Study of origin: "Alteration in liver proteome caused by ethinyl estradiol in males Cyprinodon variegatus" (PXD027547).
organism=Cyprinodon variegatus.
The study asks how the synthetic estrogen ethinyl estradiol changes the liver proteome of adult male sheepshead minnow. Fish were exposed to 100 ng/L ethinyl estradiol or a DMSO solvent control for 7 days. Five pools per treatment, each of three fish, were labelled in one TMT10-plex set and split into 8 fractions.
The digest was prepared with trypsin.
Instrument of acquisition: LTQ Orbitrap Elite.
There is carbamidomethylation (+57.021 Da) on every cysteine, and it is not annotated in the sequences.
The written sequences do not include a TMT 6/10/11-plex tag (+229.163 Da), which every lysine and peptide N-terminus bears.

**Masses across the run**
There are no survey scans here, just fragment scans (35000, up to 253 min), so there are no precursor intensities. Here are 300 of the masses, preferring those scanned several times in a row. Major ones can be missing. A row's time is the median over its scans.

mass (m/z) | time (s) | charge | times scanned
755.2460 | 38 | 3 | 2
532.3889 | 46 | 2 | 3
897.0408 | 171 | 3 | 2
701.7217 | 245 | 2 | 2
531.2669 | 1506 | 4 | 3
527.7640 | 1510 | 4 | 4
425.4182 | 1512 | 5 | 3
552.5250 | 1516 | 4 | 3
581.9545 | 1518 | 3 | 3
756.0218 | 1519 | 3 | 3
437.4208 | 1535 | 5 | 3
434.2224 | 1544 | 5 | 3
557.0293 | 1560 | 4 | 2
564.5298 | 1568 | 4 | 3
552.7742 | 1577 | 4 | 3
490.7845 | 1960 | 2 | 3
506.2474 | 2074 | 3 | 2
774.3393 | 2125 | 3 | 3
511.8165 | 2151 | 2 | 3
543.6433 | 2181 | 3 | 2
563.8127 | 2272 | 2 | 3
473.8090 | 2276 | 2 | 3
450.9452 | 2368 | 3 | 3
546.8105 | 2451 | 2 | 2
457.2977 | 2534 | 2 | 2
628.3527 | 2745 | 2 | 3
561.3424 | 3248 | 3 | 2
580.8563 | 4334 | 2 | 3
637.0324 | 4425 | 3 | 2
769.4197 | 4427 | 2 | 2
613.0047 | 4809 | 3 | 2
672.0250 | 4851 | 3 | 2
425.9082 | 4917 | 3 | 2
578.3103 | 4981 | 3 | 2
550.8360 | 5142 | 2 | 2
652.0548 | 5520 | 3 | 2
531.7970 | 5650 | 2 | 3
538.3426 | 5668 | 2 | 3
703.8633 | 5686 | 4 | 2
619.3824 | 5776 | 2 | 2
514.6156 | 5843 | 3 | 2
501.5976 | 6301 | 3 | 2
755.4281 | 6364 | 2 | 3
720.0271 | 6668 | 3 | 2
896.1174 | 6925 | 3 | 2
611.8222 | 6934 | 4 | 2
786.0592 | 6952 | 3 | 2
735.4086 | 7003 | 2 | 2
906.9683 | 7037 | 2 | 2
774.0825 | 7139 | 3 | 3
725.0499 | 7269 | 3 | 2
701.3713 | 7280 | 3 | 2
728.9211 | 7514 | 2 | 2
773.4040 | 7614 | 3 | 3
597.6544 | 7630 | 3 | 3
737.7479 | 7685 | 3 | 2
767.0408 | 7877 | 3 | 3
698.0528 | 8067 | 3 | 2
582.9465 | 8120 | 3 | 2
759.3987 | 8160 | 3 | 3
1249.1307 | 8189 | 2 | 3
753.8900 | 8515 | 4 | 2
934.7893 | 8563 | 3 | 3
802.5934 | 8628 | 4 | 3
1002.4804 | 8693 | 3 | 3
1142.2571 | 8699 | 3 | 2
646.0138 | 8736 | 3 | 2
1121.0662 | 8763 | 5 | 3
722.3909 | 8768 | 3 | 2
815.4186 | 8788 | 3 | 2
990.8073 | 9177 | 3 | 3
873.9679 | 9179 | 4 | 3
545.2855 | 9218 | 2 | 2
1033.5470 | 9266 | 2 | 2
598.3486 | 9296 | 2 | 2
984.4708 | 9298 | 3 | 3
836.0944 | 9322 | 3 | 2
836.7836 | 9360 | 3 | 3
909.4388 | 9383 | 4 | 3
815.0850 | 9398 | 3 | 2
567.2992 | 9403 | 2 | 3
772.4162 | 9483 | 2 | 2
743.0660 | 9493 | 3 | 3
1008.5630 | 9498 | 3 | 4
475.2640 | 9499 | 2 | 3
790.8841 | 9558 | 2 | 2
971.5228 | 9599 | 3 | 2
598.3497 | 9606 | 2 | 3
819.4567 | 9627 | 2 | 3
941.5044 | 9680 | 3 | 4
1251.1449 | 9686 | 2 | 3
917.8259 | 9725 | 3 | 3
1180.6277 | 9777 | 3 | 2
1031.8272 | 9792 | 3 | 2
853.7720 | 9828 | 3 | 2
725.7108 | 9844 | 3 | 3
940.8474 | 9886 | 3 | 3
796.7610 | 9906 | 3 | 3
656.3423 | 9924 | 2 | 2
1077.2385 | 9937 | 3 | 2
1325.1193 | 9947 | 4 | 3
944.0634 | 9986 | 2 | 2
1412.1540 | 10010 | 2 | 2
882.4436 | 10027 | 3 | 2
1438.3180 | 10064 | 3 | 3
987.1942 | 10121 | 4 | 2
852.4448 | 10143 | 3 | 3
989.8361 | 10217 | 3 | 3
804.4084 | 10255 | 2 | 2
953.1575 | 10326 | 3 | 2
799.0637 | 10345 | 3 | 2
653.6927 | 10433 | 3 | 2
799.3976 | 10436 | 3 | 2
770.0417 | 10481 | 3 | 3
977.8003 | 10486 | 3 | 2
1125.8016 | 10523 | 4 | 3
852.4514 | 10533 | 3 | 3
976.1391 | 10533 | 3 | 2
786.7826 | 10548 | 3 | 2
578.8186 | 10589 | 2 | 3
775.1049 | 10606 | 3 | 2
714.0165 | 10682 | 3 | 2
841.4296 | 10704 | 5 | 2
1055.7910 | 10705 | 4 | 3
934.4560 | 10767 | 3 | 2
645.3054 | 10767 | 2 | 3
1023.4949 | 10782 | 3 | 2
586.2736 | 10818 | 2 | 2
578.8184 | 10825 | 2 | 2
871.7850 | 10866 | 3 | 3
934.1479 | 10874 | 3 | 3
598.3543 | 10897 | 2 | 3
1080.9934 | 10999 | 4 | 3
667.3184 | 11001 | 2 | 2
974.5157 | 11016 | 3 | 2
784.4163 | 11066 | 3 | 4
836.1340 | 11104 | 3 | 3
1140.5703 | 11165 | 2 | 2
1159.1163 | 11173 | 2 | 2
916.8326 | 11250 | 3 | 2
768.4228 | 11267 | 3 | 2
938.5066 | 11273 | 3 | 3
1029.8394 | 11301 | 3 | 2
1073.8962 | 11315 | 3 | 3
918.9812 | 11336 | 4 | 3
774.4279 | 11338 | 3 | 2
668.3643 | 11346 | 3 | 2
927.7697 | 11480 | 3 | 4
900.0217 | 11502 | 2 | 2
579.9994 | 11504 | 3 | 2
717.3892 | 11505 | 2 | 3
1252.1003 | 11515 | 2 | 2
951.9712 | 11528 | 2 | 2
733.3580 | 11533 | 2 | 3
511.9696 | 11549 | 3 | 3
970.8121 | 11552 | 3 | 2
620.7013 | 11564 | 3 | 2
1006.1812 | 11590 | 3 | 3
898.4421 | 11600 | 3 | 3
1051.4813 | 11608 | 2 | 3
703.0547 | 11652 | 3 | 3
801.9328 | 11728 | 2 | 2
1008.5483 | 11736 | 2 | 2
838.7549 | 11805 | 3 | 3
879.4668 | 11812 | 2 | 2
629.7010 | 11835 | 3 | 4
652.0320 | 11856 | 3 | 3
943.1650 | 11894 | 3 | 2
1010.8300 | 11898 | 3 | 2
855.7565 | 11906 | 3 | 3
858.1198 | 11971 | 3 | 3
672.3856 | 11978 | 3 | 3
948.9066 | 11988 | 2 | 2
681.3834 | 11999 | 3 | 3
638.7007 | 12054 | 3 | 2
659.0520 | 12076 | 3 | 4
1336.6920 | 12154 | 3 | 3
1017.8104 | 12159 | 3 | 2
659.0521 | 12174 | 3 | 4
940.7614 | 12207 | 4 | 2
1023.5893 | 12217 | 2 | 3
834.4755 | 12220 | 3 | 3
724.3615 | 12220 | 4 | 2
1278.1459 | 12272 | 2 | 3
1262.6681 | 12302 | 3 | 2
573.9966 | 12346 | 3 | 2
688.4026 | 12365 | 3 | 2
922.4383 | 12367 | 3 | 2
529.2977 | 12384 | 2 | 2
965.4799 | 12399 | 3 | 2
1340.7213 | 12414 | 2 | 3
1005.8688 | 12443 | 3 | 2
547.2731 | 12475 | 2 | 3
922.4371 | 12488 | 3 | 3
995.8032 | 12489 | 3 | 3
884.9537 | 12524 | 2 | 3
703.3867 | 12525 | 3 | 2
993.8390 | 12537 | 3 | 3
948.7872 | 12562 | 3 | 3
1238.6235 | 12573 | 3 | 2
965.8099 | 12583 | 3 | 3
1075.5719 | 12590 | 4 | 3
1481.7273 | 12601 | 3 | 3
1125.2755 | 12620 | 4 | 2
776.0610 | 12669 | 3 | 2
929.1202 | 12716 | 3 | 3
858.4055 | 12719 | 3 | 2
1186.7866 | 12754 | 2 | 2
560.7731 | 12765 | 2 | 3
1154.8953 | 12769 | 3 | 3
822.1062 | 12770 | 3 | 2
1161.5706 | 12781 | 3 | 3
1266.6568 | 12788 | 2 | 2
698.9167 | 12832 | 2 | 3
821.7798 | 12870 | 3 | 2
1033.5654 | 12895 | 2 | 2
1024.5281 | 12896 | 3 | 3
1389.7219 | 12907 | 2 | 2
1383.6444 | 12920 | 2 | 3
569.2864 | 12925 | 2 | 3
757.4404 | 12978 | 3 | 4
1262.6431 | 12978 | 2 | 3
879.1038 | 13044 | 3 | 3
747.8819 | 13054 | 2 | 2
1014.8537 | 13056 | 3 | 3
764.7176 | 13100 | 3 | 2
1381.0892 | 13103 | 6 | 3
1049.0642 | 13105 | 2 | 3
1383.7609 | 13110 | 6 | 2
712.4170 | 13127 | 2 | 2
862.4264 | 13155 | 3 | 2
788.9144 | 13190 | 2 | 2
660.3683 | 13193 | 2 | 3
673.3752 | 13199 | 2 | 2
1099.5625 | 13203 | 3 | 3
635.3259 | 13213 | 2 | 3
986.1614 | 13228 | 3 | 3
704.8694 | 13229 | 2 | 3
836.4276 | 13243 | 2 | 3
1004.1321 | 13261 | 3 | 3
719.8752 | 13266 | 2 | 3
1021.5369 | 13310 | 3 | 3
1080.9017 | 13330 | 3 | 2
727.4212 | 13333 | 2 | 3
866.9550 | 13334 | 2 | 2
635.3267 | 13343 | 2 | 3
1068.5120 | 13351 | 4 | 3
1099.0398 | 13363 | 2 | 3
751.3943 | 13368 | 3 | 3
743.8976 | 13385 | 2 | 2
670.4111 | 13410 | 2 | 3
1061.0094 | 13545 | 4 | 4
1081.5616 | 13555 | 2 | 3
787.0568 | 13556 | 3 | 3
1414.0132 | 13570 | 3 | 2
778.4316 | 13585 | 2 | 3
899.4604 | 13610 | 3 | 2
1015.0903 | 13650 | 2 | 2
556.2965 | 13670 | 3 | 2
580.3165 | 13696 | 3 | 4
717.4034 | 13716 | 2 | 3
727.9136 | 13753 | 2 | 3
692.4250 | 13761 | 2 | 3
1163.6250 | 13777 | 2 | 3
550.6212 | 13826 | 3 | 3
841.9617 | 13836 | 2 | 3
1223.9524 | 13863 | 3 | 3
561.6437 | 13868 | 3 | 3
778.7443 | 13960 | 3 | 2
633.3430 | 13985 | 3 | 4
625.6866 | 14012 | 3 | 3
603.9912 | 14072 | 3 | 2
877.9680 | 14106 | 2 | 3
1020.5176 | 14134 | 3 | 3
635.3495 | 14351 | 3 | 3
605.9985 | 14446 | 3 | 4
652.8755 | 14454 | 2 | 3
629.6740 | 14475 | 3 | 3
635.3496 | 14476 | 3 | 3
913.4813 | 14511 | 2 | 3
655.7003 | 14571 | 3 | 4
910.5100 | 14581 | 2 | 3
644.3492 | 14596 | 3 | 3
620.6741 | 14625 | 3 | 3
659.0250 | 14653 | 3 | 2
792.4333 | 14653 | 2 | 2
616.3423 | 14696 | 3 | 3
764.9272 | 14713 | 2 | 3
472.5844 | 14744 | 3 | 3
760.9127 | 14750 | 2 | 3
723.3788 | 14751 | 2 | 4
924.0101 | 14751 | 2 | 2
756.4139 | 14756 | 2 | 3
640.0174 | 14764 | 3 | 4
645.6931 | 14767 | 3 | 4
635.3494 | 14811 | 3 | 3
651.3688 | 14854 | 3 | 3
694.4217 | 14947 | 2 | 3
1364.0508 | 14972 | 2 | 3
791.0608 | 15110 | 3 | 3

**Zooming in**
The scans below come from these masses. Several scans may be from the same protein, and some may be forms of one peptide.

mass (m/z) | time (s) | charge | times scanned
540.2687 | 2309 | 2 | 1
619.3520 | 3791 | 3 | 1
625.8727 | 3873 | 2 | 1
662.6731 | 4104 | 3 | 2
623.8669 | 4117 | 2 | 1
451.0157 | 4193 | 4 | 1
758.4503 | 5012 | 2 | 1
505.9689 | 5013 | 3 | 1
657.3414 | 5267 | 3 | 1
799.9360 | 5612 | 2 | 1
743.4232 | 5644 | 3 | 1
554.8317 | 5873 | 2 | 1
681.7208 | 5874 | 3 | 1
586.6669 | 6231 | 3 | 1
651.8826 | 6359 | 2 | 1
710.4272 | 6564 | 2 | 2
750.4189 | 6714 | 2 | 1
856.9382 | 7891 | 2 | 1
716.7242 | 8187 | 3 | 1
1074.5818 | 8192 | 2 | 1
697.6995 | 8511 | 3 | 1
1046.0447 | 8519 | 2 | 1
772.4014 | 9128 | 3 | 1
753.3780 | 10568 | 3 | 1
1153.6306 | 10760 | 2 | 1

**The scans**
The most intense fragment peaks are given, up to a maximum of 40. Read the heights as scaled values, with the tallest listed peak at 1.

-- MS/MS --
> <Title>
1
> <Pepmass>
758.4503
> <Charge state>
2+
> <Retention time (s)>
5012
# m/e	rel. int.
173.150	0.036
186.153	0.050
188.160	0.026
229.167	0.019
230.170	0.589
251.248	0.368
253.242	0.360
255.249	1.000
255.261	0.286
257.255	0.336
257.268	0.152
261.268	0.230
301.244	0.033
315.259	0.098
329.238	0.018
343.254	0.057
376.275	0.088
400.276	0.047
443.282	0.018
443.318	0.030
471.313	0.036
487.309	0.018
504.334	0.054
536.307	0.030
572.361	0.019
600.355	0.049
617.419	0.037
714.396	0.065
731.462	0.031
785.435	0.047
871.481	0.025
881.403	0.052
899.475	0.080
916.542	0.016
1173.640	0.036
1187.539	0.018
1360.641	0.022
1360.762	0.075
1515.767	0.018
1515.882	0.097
ID: IGAENANLQK, confident
Annotated peaks:
mz,ion
230.170,intact tag
315.259,a1
343.254,b1
376.275,y1
400.276,b2
443.318,a3
471.313,b3
487.309,y2-NH3
504.334,y2
572.361,a4
600.355,b4
617.419,y3
714.396,b5
731.462,y4
785.435,b6
871.481,a7
899.475,b7
916.542,y6
1173.640,y9
1515.882,parent

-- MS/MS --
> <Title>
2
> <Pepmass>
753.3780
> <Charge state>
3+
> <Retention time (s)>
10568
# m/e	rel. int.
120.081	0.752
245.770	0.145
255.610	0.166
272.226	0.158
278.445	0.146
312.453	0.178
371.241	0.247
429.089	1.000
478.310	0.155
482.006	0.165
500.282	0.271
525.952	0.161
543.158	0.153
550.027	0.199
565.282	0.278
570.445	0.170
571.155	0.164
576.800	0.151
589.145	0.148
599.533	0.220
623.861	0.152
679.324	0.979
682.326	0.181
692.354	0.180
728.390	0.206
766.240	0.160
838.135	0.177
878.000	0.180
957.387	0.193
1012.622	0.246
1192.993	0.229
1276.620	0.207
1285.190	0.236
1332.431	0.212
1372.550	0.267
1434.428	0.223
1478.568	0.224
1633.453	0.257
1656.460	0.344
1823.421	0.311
ID: DYGNLTFEDFVLDEPVR, likely
Annotated peaks:
mz,ion
120.081,F immonium
371.241,y3
500.282,y4
565.282,b3
679.324,b4
728.390,y6

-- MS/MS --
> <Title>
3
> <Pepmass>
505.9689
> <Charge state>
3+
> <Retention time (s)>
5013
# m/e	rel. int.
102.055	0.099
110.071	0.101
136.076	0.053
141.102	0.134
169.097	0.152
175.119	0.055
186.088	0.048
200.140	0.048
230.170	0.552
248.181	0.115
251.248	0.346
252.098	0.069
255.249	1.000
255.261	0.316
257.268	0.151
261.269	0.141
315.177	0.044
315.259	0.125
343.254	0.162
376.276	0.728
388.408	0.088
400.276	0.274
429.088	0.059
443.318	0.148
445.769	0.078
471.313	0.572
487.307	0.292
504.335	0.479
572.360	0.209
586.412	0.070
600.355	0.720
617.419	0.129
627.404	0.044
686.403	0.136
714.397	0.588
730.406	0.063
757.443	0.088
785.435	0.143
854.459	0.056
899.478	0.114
Same neutral mass as scan 1, in a different charge state and at about the same time. Shared peaks include that scan's b3, b4, b5, b6, b7, y1, y2 and y3.
ID: IGAENANLQK, confident
Annotated peaks:
mz,ion
102.055,E immonium
186.088,int. NA
230.170,intact tag
315.259,a1
343.254,b1
376.276,y1
400.276,b2
443.318,a3
471.313,b3
487.307,y2-NH3
504.335,y2
572.360,a4
600.355,b4
617.419,y3
686.403,a5
714.397,b5
757.443,a6
785.435,b6
899.478,b7

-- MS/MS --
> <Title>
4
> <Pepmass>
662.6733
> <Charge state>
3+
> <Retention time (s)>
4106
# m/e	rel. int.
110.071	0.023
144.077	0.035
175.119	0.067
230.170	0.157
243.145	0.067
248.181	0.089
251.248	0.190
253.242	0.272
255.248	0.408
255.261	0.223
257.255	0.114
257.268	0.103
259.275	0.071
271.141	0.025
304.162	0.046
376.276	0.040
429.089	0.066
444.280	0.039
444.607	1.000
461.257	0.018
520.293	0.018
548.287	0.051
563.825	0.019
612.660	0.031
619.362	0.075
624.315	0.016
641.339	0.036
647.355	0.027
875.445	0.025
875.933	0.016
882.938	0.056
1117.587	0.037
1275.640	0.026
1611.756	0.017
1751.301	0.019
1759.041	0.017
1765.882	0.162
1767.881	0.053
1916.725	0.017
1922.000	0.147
ID: GSSSVM(ox)ESWKEER, probable
Annotated peaks:
mz,ion
175.119,y1
230.170,intact tag
304.162,y2
461.257,b3
520.293,a4
548.287,b4
619.362,a5
641.339,parent-CH4SO 3+
647.355,b5

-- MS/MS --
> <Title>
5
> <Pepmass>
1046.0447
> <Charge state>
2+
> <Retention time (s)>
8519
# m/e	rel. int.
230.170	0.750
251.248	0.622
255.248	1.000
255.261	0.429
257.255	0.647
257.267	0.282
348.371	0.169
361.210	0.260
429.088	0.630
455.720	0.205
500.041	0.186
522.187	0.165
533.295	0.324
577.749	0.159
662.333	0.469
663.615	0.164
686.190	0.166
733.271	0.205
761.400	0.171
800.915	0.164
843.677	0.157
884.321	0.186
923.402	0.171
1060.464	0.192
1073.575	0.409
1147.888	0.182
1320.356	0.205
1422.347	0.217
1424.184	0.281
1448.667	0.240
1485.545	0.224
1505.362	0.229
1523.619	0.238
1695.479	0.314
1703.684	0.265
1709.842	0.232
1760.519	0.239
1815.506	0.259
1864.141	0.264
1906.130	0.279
ID: MATEVAADPLGDEWK, probable
Annotated peaks:
mz,ion
230.170,intact tag
361.210,b1
533.295,b3
662.333,b4
761.400,b5
1073.575,y7

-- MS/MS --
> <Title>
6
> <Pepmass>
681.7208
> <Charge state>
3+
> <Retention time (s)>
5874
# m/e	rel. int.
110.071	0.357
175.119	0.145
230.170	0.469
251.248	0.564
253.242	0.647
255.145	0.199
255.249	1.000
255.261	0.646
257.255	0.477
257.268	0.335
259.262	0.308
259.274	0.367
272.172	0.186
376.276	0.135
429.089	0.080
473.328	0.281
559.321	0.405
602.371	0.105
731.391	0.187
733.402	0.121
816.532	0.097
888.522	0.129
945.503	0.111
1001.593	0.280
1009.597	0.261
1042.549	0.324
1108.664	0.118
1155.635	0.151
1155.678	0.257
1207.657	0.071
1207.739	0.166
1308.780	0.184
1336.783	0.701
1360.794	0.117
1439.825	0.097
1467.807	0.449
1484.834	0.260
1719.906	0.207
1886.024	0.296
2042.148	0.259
ID: GEKDIPGLTDSTVPR, confident
Annotated peaks:
mz,ion
175.119,y1
230.170,intact tag
255.145,y2-NH3
272.172,y2
559.321,y5
888.522,b4
945.503,y9
1001.593,b5
1042.549,y10
1155.635,y11
1155.678,b7
1467.807,b10-NH3
1484.834,b10

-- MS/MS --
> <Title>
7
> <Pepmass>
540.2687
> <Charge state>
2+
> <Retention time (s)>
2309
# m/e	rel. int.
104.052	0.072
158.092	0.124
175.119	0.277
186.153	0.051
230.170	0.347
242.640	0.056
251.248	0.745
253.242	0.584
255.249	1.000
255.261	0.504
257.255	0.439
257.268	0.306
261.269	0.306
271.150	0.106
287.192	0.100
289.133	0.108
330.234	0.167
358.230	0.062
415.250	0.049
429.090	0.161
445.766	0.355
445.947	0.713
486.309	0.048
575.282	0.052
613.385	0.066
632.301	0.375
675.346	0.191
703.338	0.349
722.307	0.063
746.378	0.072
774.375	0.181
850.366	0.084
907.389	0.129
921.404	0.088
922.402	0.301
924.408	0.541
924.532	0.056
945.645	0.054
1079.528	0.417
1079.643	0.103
ID: GAGCGAAMR, confident
Annotated peaks:
mz,ion
104.052,M immonium
158.092,y1-NH3
175.119,y1
230.170,intact tag
287.192,b1
289.133,y2-NH3
330.234,a2
358.230,b2
415.250,b3
575.282,b4
632.301,b5
675.346,a6
703.338,b6
722.307,y7
746.378,a7
774.375,b7
1079.528,parent

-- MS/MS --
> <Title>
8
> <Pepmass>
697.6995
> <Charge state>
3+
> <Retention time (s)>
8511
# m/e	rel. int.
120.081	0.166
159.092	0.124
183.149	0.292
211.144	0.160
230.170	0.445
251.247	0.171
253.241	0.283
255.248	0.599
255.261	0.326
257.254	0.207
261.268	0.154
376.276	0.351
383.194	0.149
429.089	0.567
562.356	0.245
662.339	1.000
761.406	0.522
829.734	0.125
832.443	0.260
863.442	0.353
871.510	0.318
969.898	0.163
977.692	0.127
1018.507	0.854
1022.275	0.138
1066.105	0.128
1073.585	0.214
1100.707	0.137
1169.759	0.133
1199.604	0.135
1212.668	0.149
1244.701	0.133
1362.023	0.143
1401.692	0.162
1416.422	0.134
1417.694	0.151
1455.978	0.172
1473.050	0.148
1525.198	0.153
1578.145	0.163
Same neutral mass as scan 5, in a different charge state and at about the same time. The peaks in common include scan 5's b4, b5 and y7.
ID: MATEVAADPLGDEWK, confident
Annotated peaks:
mz,ion
159.092,W immonium
230.170,intact tag
376.276,y1
383.194,int. DPLG
562.356,y2
662.339,b4
761.406,b5
832.443,b6
863.442,y5
1018.507,b8
1073.585,y7

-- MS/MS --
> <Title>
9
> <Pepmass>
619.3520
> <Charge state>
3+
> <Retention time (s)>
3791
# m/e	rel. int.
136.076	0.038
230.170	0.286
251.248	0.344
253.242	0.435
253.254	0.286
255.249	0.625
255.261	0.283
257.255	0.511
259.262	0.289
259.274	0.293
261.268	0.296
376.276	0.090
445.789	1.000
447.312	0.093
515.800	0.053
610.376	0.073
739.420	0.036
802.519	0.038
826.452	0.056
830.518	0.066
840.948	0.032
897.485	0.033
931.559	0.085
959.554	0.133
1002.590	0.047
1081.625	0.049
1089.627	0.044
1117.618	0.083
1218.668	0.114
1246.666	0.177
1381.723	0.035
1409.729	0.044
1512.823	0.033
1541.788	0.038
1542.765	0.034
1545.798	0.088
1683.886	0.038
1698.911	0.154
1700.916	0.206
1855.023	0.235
ID: NKEEASEYAK, confident
Annotated peaks:
mz,ion
136.076,Y immonium
230.170,intact tag
376.276,y1
447.312,y2
515.800,b5 2+
610.376,y3
739.420,y4
802.519,a3
826.452,y5
830.518,b3
897.485,y6
931.559,a4
959.554,b4
1089.627,a6
1117.618,b6
1218.668,a7
1246.666,b7
1409.729,b8
1512.823,y9

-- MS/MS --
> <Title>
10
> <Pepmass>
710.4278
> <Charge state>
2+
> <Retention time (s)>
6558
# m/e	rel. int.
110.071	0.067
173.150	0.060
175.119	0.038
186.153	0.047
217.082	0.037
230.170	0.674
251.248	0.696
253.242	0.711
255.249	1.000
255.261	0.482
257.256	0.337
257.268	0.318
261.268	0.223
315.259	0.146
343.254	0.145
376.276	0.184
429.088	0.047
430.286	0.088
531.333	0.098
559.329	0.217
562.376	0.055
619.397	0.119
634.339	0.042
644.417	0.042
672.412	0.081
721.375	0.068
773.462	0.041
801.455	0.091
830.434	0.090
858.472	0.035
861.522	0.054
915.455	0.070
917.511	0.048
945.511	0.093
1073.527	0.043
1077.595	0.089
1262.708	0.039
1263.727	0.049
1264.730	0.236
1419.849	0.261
ID: LSELEGSVK, confident
Annotated peaks:
mz,ion
230.170,intact tag
315.259,a1
343.254,b1
376.276,y1
430.286,b2
531.333,a3
559.329,b3
562.376,y3
619.397,y4
644.417,a4
672.412,b4
773.462,a5
801.455,b5
858.472,b6
861.522,y6
917.511,a7
945.511,b7
1077.595,y8
1419.849,parent

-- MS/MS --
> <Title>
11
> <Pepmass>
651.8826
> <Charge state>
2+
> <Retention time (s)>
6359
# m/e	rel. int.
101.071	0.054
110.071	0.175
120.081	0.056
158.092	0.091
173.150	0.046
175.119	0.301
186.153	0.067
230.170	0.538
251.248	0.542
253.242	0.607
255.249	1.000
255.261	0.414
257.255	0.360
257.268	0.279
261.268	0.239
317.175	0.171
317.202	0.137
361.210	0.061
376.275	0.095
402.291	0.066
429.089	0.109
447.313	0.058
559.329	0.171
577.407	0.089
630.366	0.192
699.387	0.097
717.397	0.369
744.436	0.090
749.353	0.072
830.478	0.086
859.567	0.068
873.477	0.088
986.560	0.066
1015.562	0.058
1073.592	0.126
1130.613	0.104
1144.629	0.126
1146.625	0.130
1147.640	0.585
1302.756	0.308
ID: SLEASIQGLR, confident
Annotated peaks:
mz,ion
101.071,Q immonium
158.092,y1-NH3
175.119,y1
230.170,intact tag
317.202,b1
402.291,a2
559.329,b3
630.366,b4
699.387,b5-H2O
717.397,b5
744.436,y7
830.478,b6
873.477,y8
986.560,y9
1015.562,b8
1302.756,parent

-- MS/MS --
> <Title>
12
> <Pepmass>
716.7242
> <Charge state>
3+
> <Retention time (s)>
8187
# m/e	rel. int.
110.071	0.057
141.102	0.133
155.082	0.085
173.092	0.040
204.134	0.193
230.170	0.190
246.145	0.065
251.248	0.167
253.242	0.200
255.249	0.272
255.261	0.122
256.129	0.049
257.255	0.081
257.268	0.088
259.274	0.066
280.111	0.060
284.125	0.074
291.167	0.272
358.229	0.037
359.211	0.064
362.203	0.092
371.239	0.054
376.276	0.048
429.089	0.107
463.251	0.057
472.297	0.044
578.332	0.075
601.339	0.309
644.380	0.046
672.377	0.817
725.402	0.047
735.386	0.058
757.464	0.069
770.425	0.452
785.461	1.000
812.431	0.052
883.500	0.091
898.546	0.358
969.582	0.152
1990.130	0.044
ID: QSPIDIVPGEASFDSK, probable
Annotated peaks:
mz,ion
230.170,intact tag
358.229,b1
376.276,y1
578.332,y3
725.402,y4
770.425,b5
812.431,y5
883.500,b6

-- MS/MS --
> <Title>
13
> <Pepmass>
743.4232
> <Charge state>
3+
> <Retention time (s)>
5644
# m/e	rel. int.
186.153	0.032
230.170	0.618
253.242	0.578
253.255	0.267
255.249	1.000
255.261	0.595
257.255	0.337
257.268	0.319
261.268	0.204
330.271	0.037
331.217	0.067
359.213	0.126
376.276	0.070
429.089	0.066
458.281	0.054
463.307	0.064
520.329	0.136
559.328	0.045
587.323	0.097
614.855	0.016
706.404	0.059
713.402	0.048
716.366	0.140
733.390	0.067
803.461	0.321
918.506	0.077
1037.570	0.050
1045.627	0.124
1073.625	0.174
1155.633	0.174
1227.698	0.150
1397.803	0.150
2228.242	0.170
ID: EVEEKPGPTPWGSK, confident
Annotated peaks:
mz,ion
230.170,intact tag
331.217,a1
359.213,b1
376.276,y1
458.281,b2
463.307,y2
520.329,y3
559.328,a3
587.323,b3
706.404,y4
713.402,b9 2+
716.366,b4
803.461,y5
1045.627,a5
1073.625,b5
1155.633,y9
1227.698,b7
2228.242,parent

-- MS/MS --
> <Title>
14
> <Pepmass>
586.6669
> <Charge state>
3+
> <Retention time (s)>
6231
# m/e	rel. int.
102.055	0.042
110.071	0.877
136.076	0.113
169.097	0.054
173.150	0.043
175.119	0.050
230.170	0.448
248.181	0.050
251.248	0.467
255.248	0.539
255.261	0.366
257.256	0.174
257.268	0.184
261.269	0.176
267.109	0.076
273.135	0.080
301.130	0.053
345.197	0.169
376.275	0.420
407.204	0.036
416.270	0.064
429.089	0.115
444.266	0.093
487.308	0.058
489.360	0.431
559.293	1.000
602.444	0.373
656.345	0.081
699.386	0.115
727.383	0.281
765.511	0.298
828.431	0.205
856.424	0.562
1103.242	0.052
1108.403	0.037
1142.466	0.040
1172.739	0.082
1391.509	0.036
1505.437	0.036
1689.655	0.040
ID: DVDPAEHYILK, confident
Annotated peaks:
mz,ion
102.055,E immonium
110.071,H immonium
136.076,Y immonium
169.097,int. PA
230.170,intact tag
267.109,int. EH
273.135,int. HY-CO
301.130,int. HY
345.197,b1
376.275,y1
416.270,a2
444.266,b2
489.360,y2
559.293,b3
602.444,y3
656.345,b4
699.386,a5
727.383,b5
765.511,y4
828.431,a6
856.424,b6

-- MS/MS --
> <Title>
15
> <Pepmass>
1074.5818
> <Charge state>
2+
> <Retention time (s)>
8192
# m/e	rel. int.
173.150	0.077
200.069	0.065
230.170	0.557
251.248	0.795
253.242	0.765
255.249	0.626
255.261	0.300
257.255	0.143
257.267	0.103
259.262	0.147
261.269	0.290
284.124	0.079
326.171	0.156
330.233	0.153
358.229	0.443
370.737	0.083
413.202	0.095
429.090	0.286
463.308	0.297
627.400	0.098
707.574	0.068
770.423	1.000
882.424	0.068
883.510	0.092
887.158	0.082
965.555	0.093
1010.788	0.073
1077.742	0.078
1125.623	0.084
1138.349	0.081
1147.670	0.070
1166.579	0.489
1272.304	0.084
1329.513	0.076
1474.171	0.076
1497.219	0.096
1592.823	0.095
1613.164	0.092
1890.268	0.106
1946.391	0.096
Same neutral mass as scan 12, in a different charge state and at about the same time. The peaks in common include scan 12's b1, b5 and b6.
ID: QSPIDIVPGEASFDSK, probable
Annotated peaks:
mz,ion
230.170,intact tag
284.124,int. PGE
326.171,int. PID
330.233,a1
358.229,b1
413.202,int. SPID
463.308,y2
770.423,b5
883.510,b6
965.555,b7-NH3
1166.579,y9

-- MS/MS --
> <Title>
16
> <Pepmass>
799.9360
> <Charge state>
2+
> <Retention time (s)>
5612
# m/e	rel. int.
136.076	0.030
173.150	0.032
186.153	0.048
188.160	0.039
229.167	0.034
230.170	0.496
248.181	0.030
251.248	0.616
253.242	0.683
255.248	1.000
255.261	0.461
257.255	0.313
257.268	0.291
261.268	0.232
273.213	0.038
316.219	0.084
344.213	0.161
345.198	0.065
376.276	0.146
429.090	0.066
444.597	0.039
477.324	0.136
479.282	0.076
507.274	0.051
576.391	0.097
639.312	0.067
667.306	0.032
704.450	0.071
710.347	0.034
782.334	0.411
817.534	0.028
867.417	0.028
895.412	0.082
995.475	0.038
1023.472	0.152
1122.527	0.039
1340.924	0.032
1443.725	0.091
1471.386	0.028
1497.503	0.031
ID: NYCDIQVTK, confident
Annotated peaks:
mz,ion
136.076,Y immonium
230.170,intact tag
316.219,a1
344.213,b1
376.276,y1
477.324,y2
479.282,a2
507.274,b2
576.391,y3
639.312,a3
667.306,b3
704.450,y4
782.334,b4
817.534,y5
867.417,a5
895.412,b5
995.475,a6
1023.472,b6

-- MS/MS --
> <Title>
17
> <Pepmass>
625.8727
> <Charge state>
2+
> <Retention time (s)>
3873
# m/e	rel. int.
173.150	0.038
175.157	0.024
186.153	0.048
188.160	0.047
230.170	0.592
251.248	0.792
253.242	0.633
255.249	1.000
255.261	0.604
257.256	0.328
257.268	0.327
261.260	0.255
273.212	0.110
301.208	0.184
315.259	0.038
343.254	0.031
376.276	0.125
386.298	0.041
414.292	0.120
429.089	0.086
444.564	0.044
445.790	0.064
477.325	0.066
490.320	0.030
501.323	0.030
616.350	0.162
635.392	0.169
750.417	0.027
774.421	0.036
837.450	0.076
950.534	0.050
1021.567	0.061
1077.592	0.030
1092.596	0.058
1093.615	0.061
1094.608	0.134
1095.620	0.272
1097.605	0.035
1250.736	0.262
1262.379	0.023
ID: ALSDGTTK, confident
Annotated peaks:
mz,ion
230.170,intact tag
273.212,a1
301.208,b1
376.276,y1
386.298,a2
414.292,b2
477.325,y2
501.323,b3
616.350,b4
635.392,y4
750.417,y5
774.421,b6
837.450,y6
950.534,y7
1250.736,parent

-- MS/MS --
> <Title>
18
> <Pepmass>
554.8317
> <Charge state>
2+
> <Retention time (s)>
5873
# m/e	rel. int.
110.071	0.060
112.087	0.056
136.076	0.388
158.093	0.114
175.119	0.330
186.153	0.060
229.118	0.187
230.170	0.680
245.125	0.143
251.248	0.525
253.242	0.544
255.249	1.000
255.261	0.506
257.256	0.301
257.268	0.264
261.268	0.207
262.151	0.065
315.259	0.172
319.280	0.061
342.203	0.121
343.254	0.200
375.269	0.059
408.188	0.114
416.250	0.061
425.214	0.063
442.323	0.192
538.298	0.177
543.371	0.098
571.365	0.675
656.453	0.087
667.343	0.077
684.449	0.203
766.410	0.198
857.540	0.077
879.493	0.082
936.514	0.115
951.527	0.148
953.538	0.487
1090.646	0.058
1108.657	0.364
ID: IVEIYSR, confident
Annotated peaks:
mz,ion
112.087,R-NH3 immonium
136.076,Y immonium
158.093,y1-NH3
175.119,y1
230.170,intact tag
245.125,y2-NH3
262.151,y2
315.259,a1
342.203,int. VEI
343.254,b1
408.188,y3-NH3
425.214,y3
442.323,b2
538.298,y4
543.371,a3
571.365,b3
656.453,a4
667.343,y5
684.449,b4
766.410,y6
1108.657,parent

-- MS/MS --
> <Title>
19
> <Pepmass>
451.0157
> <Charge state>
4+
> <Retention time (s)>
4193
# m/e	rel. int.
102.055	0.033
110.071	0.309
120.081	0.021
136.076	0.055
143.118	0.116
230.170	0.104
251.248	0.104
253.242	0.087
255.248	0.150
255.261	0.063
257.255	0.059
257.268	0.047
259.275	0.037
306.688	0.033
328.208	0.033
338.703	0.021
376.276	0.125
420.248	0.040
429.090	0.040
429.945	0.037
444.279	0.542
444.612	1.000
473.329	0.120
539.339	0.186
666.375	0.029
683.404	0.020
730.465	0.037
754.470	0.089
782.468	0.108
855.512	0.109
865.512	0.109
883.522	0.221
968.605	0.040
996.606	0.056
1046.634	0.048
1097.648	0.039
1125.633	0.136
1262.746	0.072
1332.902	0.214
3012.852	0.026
ID: RPEAVTLEHYK, confident
Annotated peaks:
mz,ion
102.055,E immonium
110.071,H immonium
136.076,Y immonium
230.170,intact tag
306.688,b3 2+
338.703,y3 2+
376.276,y1
539.339,y2
666.375,b4-NH3
683.404,b4
782.468,b5
865.512,b6-H2O
883.522,b6
968.605,a7
996.606,b7
1097.648,a8
1125.633,b8

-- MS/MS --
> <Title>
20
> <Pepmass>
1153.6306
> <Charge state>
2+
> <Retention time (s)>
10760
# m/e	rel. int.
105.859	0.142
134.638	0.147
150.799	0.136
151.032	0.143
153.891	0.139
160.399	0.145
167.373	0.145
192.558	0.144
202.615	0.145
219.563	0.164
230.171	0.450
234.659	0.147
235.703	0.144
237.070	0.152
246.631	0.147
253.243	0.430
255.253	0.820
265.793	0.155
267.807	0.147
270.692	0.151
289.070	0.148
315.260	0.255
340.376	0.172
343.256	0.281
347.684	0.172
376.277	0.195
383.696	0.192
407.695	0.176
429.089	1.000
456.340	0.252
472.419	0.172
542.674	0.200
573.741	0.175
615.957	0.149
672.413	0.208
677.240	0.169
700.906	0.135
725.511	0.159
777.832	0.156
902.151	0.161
ID: not identified

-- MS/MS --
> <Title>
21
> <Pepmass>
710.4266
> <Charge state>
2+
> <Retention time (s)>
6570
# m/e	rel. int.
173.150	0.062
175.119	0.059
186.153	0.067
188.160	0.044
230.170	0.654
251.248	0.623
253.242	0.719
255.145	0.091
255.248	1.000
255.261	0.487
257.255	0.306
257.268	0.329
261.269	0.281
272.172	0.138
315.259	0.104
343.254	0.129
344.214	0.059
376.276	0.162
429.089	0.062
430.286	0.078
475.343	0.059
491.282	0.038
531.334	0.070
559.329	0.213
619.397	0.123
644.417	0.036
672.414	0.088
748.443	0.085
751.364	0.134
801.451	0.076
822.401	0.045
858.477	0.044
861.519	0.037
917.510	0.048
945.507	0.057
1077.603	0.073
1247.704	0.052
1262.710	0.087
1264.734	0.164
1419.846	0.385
Same precursor as scan 10 and at about the same time. The peaks in common include scan 10's b4, b5, b6, b7, y1, y4, y6 and y8.
ID: LSELEGSVK, confident
Annotated peaks:
mz,ion
230.170,intact tag
315.259,a1
343.254,b1
376.276,y1
430.286,b2
475.343,y2
531.334,a3
559.329,b3
619.397,y4
644.417,a4
672.414,b4
748.443,y5
801.451,b5
858.477,b6
861.519,y6
917.510,a7
945.507,b7
1077.603,y8
1419.846,parent

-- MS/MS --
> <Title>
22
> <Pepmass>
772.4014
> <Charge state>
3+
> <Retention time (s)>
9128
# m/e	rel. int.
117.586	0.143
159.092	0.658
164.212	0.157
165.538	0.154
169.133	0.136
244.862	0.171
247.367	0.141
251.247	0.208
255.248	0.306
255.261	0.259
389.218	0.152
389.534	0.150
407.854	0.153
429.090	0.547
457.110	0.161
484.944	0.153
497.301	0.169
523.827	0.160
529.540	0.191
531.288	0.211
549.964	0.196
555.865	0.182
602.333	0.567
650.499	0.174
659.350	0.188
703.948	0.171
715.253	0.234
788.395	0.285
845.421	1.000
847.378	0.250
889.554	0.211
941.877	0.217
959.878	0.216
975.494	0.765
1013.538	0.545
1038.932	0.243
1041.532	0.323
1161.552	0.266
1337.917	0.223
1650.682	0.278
ID: GLSN(deam)GEGPVIWPSPYGVAER, probable
Annotated peaks:
mz,ion
159.092,W immonium
531.288,y5
602.333,b4
659.350,b5
788.395,b6
845.421,b7
975.494,y9
1013.538,a9
1041.532,b9
1161.552,y10

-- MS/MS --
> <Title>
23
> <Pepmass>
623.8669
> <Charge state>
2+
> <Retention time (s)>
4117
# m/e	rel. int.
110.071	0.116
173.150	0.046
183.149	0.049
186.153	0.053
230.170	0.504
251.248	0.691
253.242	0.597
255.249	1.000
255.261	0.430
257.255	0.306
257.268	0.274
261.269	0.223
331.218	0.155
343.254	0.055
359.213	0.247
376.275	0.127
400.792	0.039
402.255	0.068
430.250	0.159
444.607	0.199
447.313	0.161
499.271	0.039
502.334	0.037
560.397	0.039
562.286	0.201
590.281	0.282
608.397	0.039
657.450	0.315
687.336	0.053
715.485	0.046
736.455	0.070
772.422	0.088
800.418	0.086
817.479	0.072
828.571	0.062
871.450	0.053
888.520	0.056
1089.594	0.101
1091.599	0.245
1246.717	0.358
ID: EACPIAK, confident
Annotated peaks:
mz,ion
230.170,intact tag
331.218,a1
359.213,b1
376.275,y1
402.255,a2
430.250,b2
447.313,y2
560.397,y3
562.286,a3
590.281,b3
657.450,y4
687.336,b4
772.422,a5
800.418,b5
817.479,y5
871.450,b6
888.520,y6
1246.717,parent

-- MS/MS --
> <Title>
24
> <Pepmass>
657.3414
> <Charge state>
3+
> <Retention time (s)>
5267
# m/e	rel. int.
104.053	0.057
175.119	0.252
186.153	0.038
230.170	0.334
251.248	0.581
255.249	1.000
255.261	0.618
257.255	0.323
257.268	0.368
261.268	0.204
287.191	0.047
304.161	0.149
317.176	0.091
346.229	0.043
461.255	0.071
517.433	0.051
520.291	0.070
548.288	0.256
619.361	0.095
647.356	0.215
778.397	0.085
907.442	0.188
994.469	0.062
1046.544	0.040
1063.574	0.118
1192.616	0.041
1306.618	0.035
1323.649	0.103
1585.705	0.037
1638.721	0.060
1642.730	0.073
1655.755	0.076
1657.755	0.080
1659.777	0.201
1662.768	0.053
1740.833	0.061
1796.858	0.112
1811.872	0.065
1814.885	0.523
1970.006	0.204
Relative to scan 4, this peptide measures about 16.00 Da lighter. Recurring here: that scan's b3, b4, b5, y1 and y2.
ID: GSSSVMESWKEER, confident
Annotated peaks:
mz,ion
104.053,M immonium
175.119,y1
230.170,intact tag
287.191,b1
304.161,y2
346.229,a2
461.255,b3
520.291,a4
548.288,b4
619.361,a5
647.356,b5
778.397,b6
907.442,b7
994.469,b8
1046.544,y6-NH3
1063.574,y6
1192.616,y7
1306.618,y8-NH3
1323.649,y8
1970.006,parent

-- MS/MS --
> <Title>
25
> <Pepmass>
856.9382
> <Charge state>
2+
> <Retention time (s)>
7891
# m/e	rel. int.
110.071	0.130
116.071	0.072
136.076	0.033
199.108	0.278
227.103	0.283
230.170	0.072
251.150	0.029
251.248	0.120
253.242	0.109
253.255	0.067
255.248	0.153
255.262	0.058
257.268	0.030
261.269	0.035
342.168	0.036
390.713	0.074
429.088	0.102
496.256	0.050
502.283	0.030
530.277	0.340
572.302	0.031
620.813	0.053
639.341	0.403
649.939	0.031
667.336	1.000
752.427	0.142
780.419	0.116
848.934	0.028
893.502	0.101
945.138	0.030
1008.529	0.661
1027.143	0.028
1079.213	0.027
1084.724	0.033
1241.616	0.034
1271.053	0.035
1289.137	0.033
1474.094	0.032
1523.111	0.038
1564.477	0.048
ID: EGNHLLDYSLPEP, confident
Annotated peaks:
mz,ion
110.071,H immonium
116.071,y1
136.076,Y immonium
227.103,y2-H2O
230.170,intact tag
251.150,int. HL
342.168,y3
496.256,b7-NH3 2+
502.283,a3
530.277,b3
620.813,b9-H2O 2+
639.341,a4
667.336,b4
752.427,a5
780.419,b5
893.502,b6
1008.529,b7

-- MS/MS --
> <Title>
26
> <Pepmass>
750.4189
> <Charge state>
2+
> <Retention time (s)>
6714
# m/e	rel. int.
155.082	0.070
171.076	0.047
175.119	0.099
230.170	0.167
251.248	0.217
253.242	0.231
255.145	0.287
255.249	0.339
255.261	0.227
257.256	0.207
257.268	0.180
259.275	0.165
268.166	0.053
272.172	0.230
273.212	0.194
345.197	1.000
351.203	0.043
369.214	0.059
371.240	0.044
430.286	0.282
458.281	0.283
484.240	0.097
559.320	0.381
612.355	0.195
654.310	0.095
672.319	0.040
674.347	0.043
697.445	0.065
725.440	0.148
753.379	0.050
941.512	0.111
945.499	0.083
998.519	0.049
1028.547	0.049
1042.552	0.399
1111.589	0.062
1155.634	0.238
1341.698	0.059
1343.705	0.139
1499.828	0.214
Against scan 6, this peptide measures about 543.32 Da lighter. The peaks in common include scan 6's y1, y2, y5, y9, y10 and y11. Shifted by that mass: that scan's b4 to 345.197 (b1 here), b5 to 458.281 (b2 here), b7 to 612.355 (b4 here), b10 to 941.512 (b7 here).
ID: DIPGLTDSTVPR, confident
Annotated peaks:
mz,ion
155.082,int. PG
175.119,y1
230.170,intact tag
255.145,y2-NH3
268.166,int. IPG
272.172,y2
345.197,b1
369.214,int. PGLT
371.240,y3
430.286,a2
458.281,b2
484.240,int. PGLTD
559.320,y5
612.355,b4
674.347,y6
697.445,a5
725.440,b5
941.512,b7
945.499,y9
1028.547,b8
1042.552,y10
1111.589,b9-H2O
1155.634,y11
1499.828,parent

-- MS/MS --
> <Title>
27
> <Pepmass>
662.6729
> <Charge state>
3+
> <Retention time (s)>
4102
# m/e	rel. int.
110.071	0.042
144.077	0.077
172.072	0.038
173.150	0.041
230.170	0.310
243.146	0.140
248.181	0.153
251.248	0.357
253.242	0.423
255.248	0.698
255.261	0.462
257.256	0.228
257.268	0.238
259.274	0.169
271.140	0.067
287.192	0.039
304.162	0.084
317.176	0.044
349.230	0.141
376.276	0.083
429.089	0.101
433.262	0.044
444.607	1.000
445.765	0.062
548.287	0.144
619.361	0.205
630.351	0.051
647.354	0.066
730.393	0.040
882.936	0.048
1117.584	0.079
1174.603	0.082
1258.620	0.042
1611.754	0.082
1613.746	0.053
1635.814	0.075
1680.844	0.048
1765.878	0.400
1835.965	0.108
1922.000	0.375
The same precursor as scan 4 and at about the same time. The peaks in common include scan 4's b4, b5 and y2.
ID: GSSSVM(ox)ESWKEER, probable
Annotated peaks:
mz,ion
230.170,intact tag
287.192,b1
304.162,y2
433.262,a3
548.287,b4
619.361,a5
647.354,b5
730.393,b6-CH4SO
1174.603,y7-H2O
1635.814,y12-CH4SO

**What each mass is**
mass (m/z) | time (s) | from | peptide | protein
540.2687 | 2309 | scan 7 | GAGCGAAMR | ADP-ribosylarginine hydrolase (A0A3Q2D4C3)
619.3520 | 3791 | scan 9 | NKEEASEYAK | 40S ribosomal protein S6 (A0A3Q2FT16)
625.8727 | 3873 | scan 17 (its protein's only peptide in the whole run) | ALSDGTTK | Family with sequence similarity 49 member Bb (A0A3Q2FQJ2) (rests on one peptide)
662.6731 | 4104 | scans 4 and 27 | GSSSVM(ox)ESWKEER | GTP cyclohydrolase 1 (A0A3Q2DTT9)
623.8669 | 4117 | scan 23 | EACPIAK | ADP-ribosylarginine hydrolase (A0A3Q2D4C3)
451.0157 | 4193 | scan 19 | RPEAVTLEHYK | ADP-ribosylarginine hydrolase (A0A3Q2D4C3)
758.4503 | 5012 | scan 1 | IGAENANLQK | Carbonic anhydrase (A0A3Q2G2H2)
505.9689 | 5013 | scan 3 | IGAENANLQK | Carbonic anhydrase (A0A3Q2G2H2)
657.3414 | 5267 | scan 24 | GSSSVMESWKEER | GTP cyclohydrolase 1 (A0A3Q2DTT9)
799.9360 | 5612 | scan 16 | NYCDIQVTK | Coatomer subunit delta (A0A3Q2CR23)
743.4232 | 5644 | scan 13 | EVEEKPGPTPWGSK | Actin-related protein 2/3 complex subunit (A0A3Q2EIT3)
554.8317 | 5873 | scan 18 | IVEIYSR | GTP cyclohydrolase 1 (A0A3Q2DTT9)
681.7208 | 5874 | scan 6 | GEKDIPGLTDSTVPR | 40S ribosomal protein S6 (A0A3Q2FT16)
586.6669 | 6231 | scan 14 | DVDPAEHYILK | Arginase (A0A3Q2DDG9)
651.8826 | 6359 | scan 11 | SLEASIQGLR | Actin-related protein 2/3 complex subunit (A0A3Q2EIT3)
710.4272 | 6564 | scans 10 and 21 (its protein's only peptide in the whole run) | LSELEGSVK | Myosin heavy chain 10 (A0A3Q2E8X8) (rests on one peptide)
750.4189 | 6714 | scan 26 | DIPGLTDSTVPR | 40S ribosomal protein S6 (A0A3Q2FT16)
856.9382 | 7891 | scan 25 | EGNHLLDYSLPEP | Arginase (A0A3Q2DDG9)
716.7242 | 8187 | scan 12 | QSPIDIVPGEASFDSK | Carbonic anhydrase (A0A3Q2G2H2)
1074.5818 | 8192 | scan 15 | QSPIDIVPGEASFDSK | Carbonic anhydrase (A0A3Q2G2H2)
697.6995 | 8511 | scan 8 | MATEVAADPLGDEWK | 40S ribosomal protein S6 (A0A3Q2FT16)
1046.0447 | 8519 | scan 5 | MATEVAADPLGDEWK | 40S ribosomal protein S6 (A0A3Q2FT16)
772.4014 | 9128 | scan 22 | GLSN(deam)GEGPVIWPSPYGVAER | ADP-ribosylarginine hydrolase (A0A3Q2D4C3)
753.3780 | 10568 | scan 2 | DYGNLTFEDFVLDEPVR (uncertain) | Arginase (A0A3Q2DDG9), if the peptide is right
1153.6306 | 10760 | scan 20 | not assigned | -

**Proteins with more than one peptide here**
- Scans 1, 3, 12 and 15: 2 peptides of Carbonic anhydrase (A0A3Q2G2H2). These scans cover residues 28-43 and 149-158 of its 260 residues.
- Scans 4, 18, 24 and 27: 2 peptides of GTP cyclohydrolase 1 (A0A3Q2DTT9). These scans cover residues 49-61 and 175-181 of its 254 residues.
- Scans 5, 6, 8, 9 and 26: 4 peptides of 40S ribosomal protein S6 (A0A3Q2FT16). These scans cover residues 32-46, 117-131 and 202-211 of its 249 residues.
- Scans 7, 19, 22 and 23: 4 peptides of ADP-ribosylarginine hydrolase (A0A3Q2D4C3). These scans cover residues 4-14, 134-142, 206-212 and 244-263 of its 358 residues.
- Scans 11 and 13: 2 peptides of Actin-related protein 2/3 complex subunit (A0A3Q2EIT3). These scans cover residues 175-188 and 359-368 of its 370 residues.
- Scans 14 and 25: 2 peptides of Arginase (A0A3Q2DDG9). These scans cover residues 214-224 and 342-354 of its 354 residues. Scan 2 may belong here too.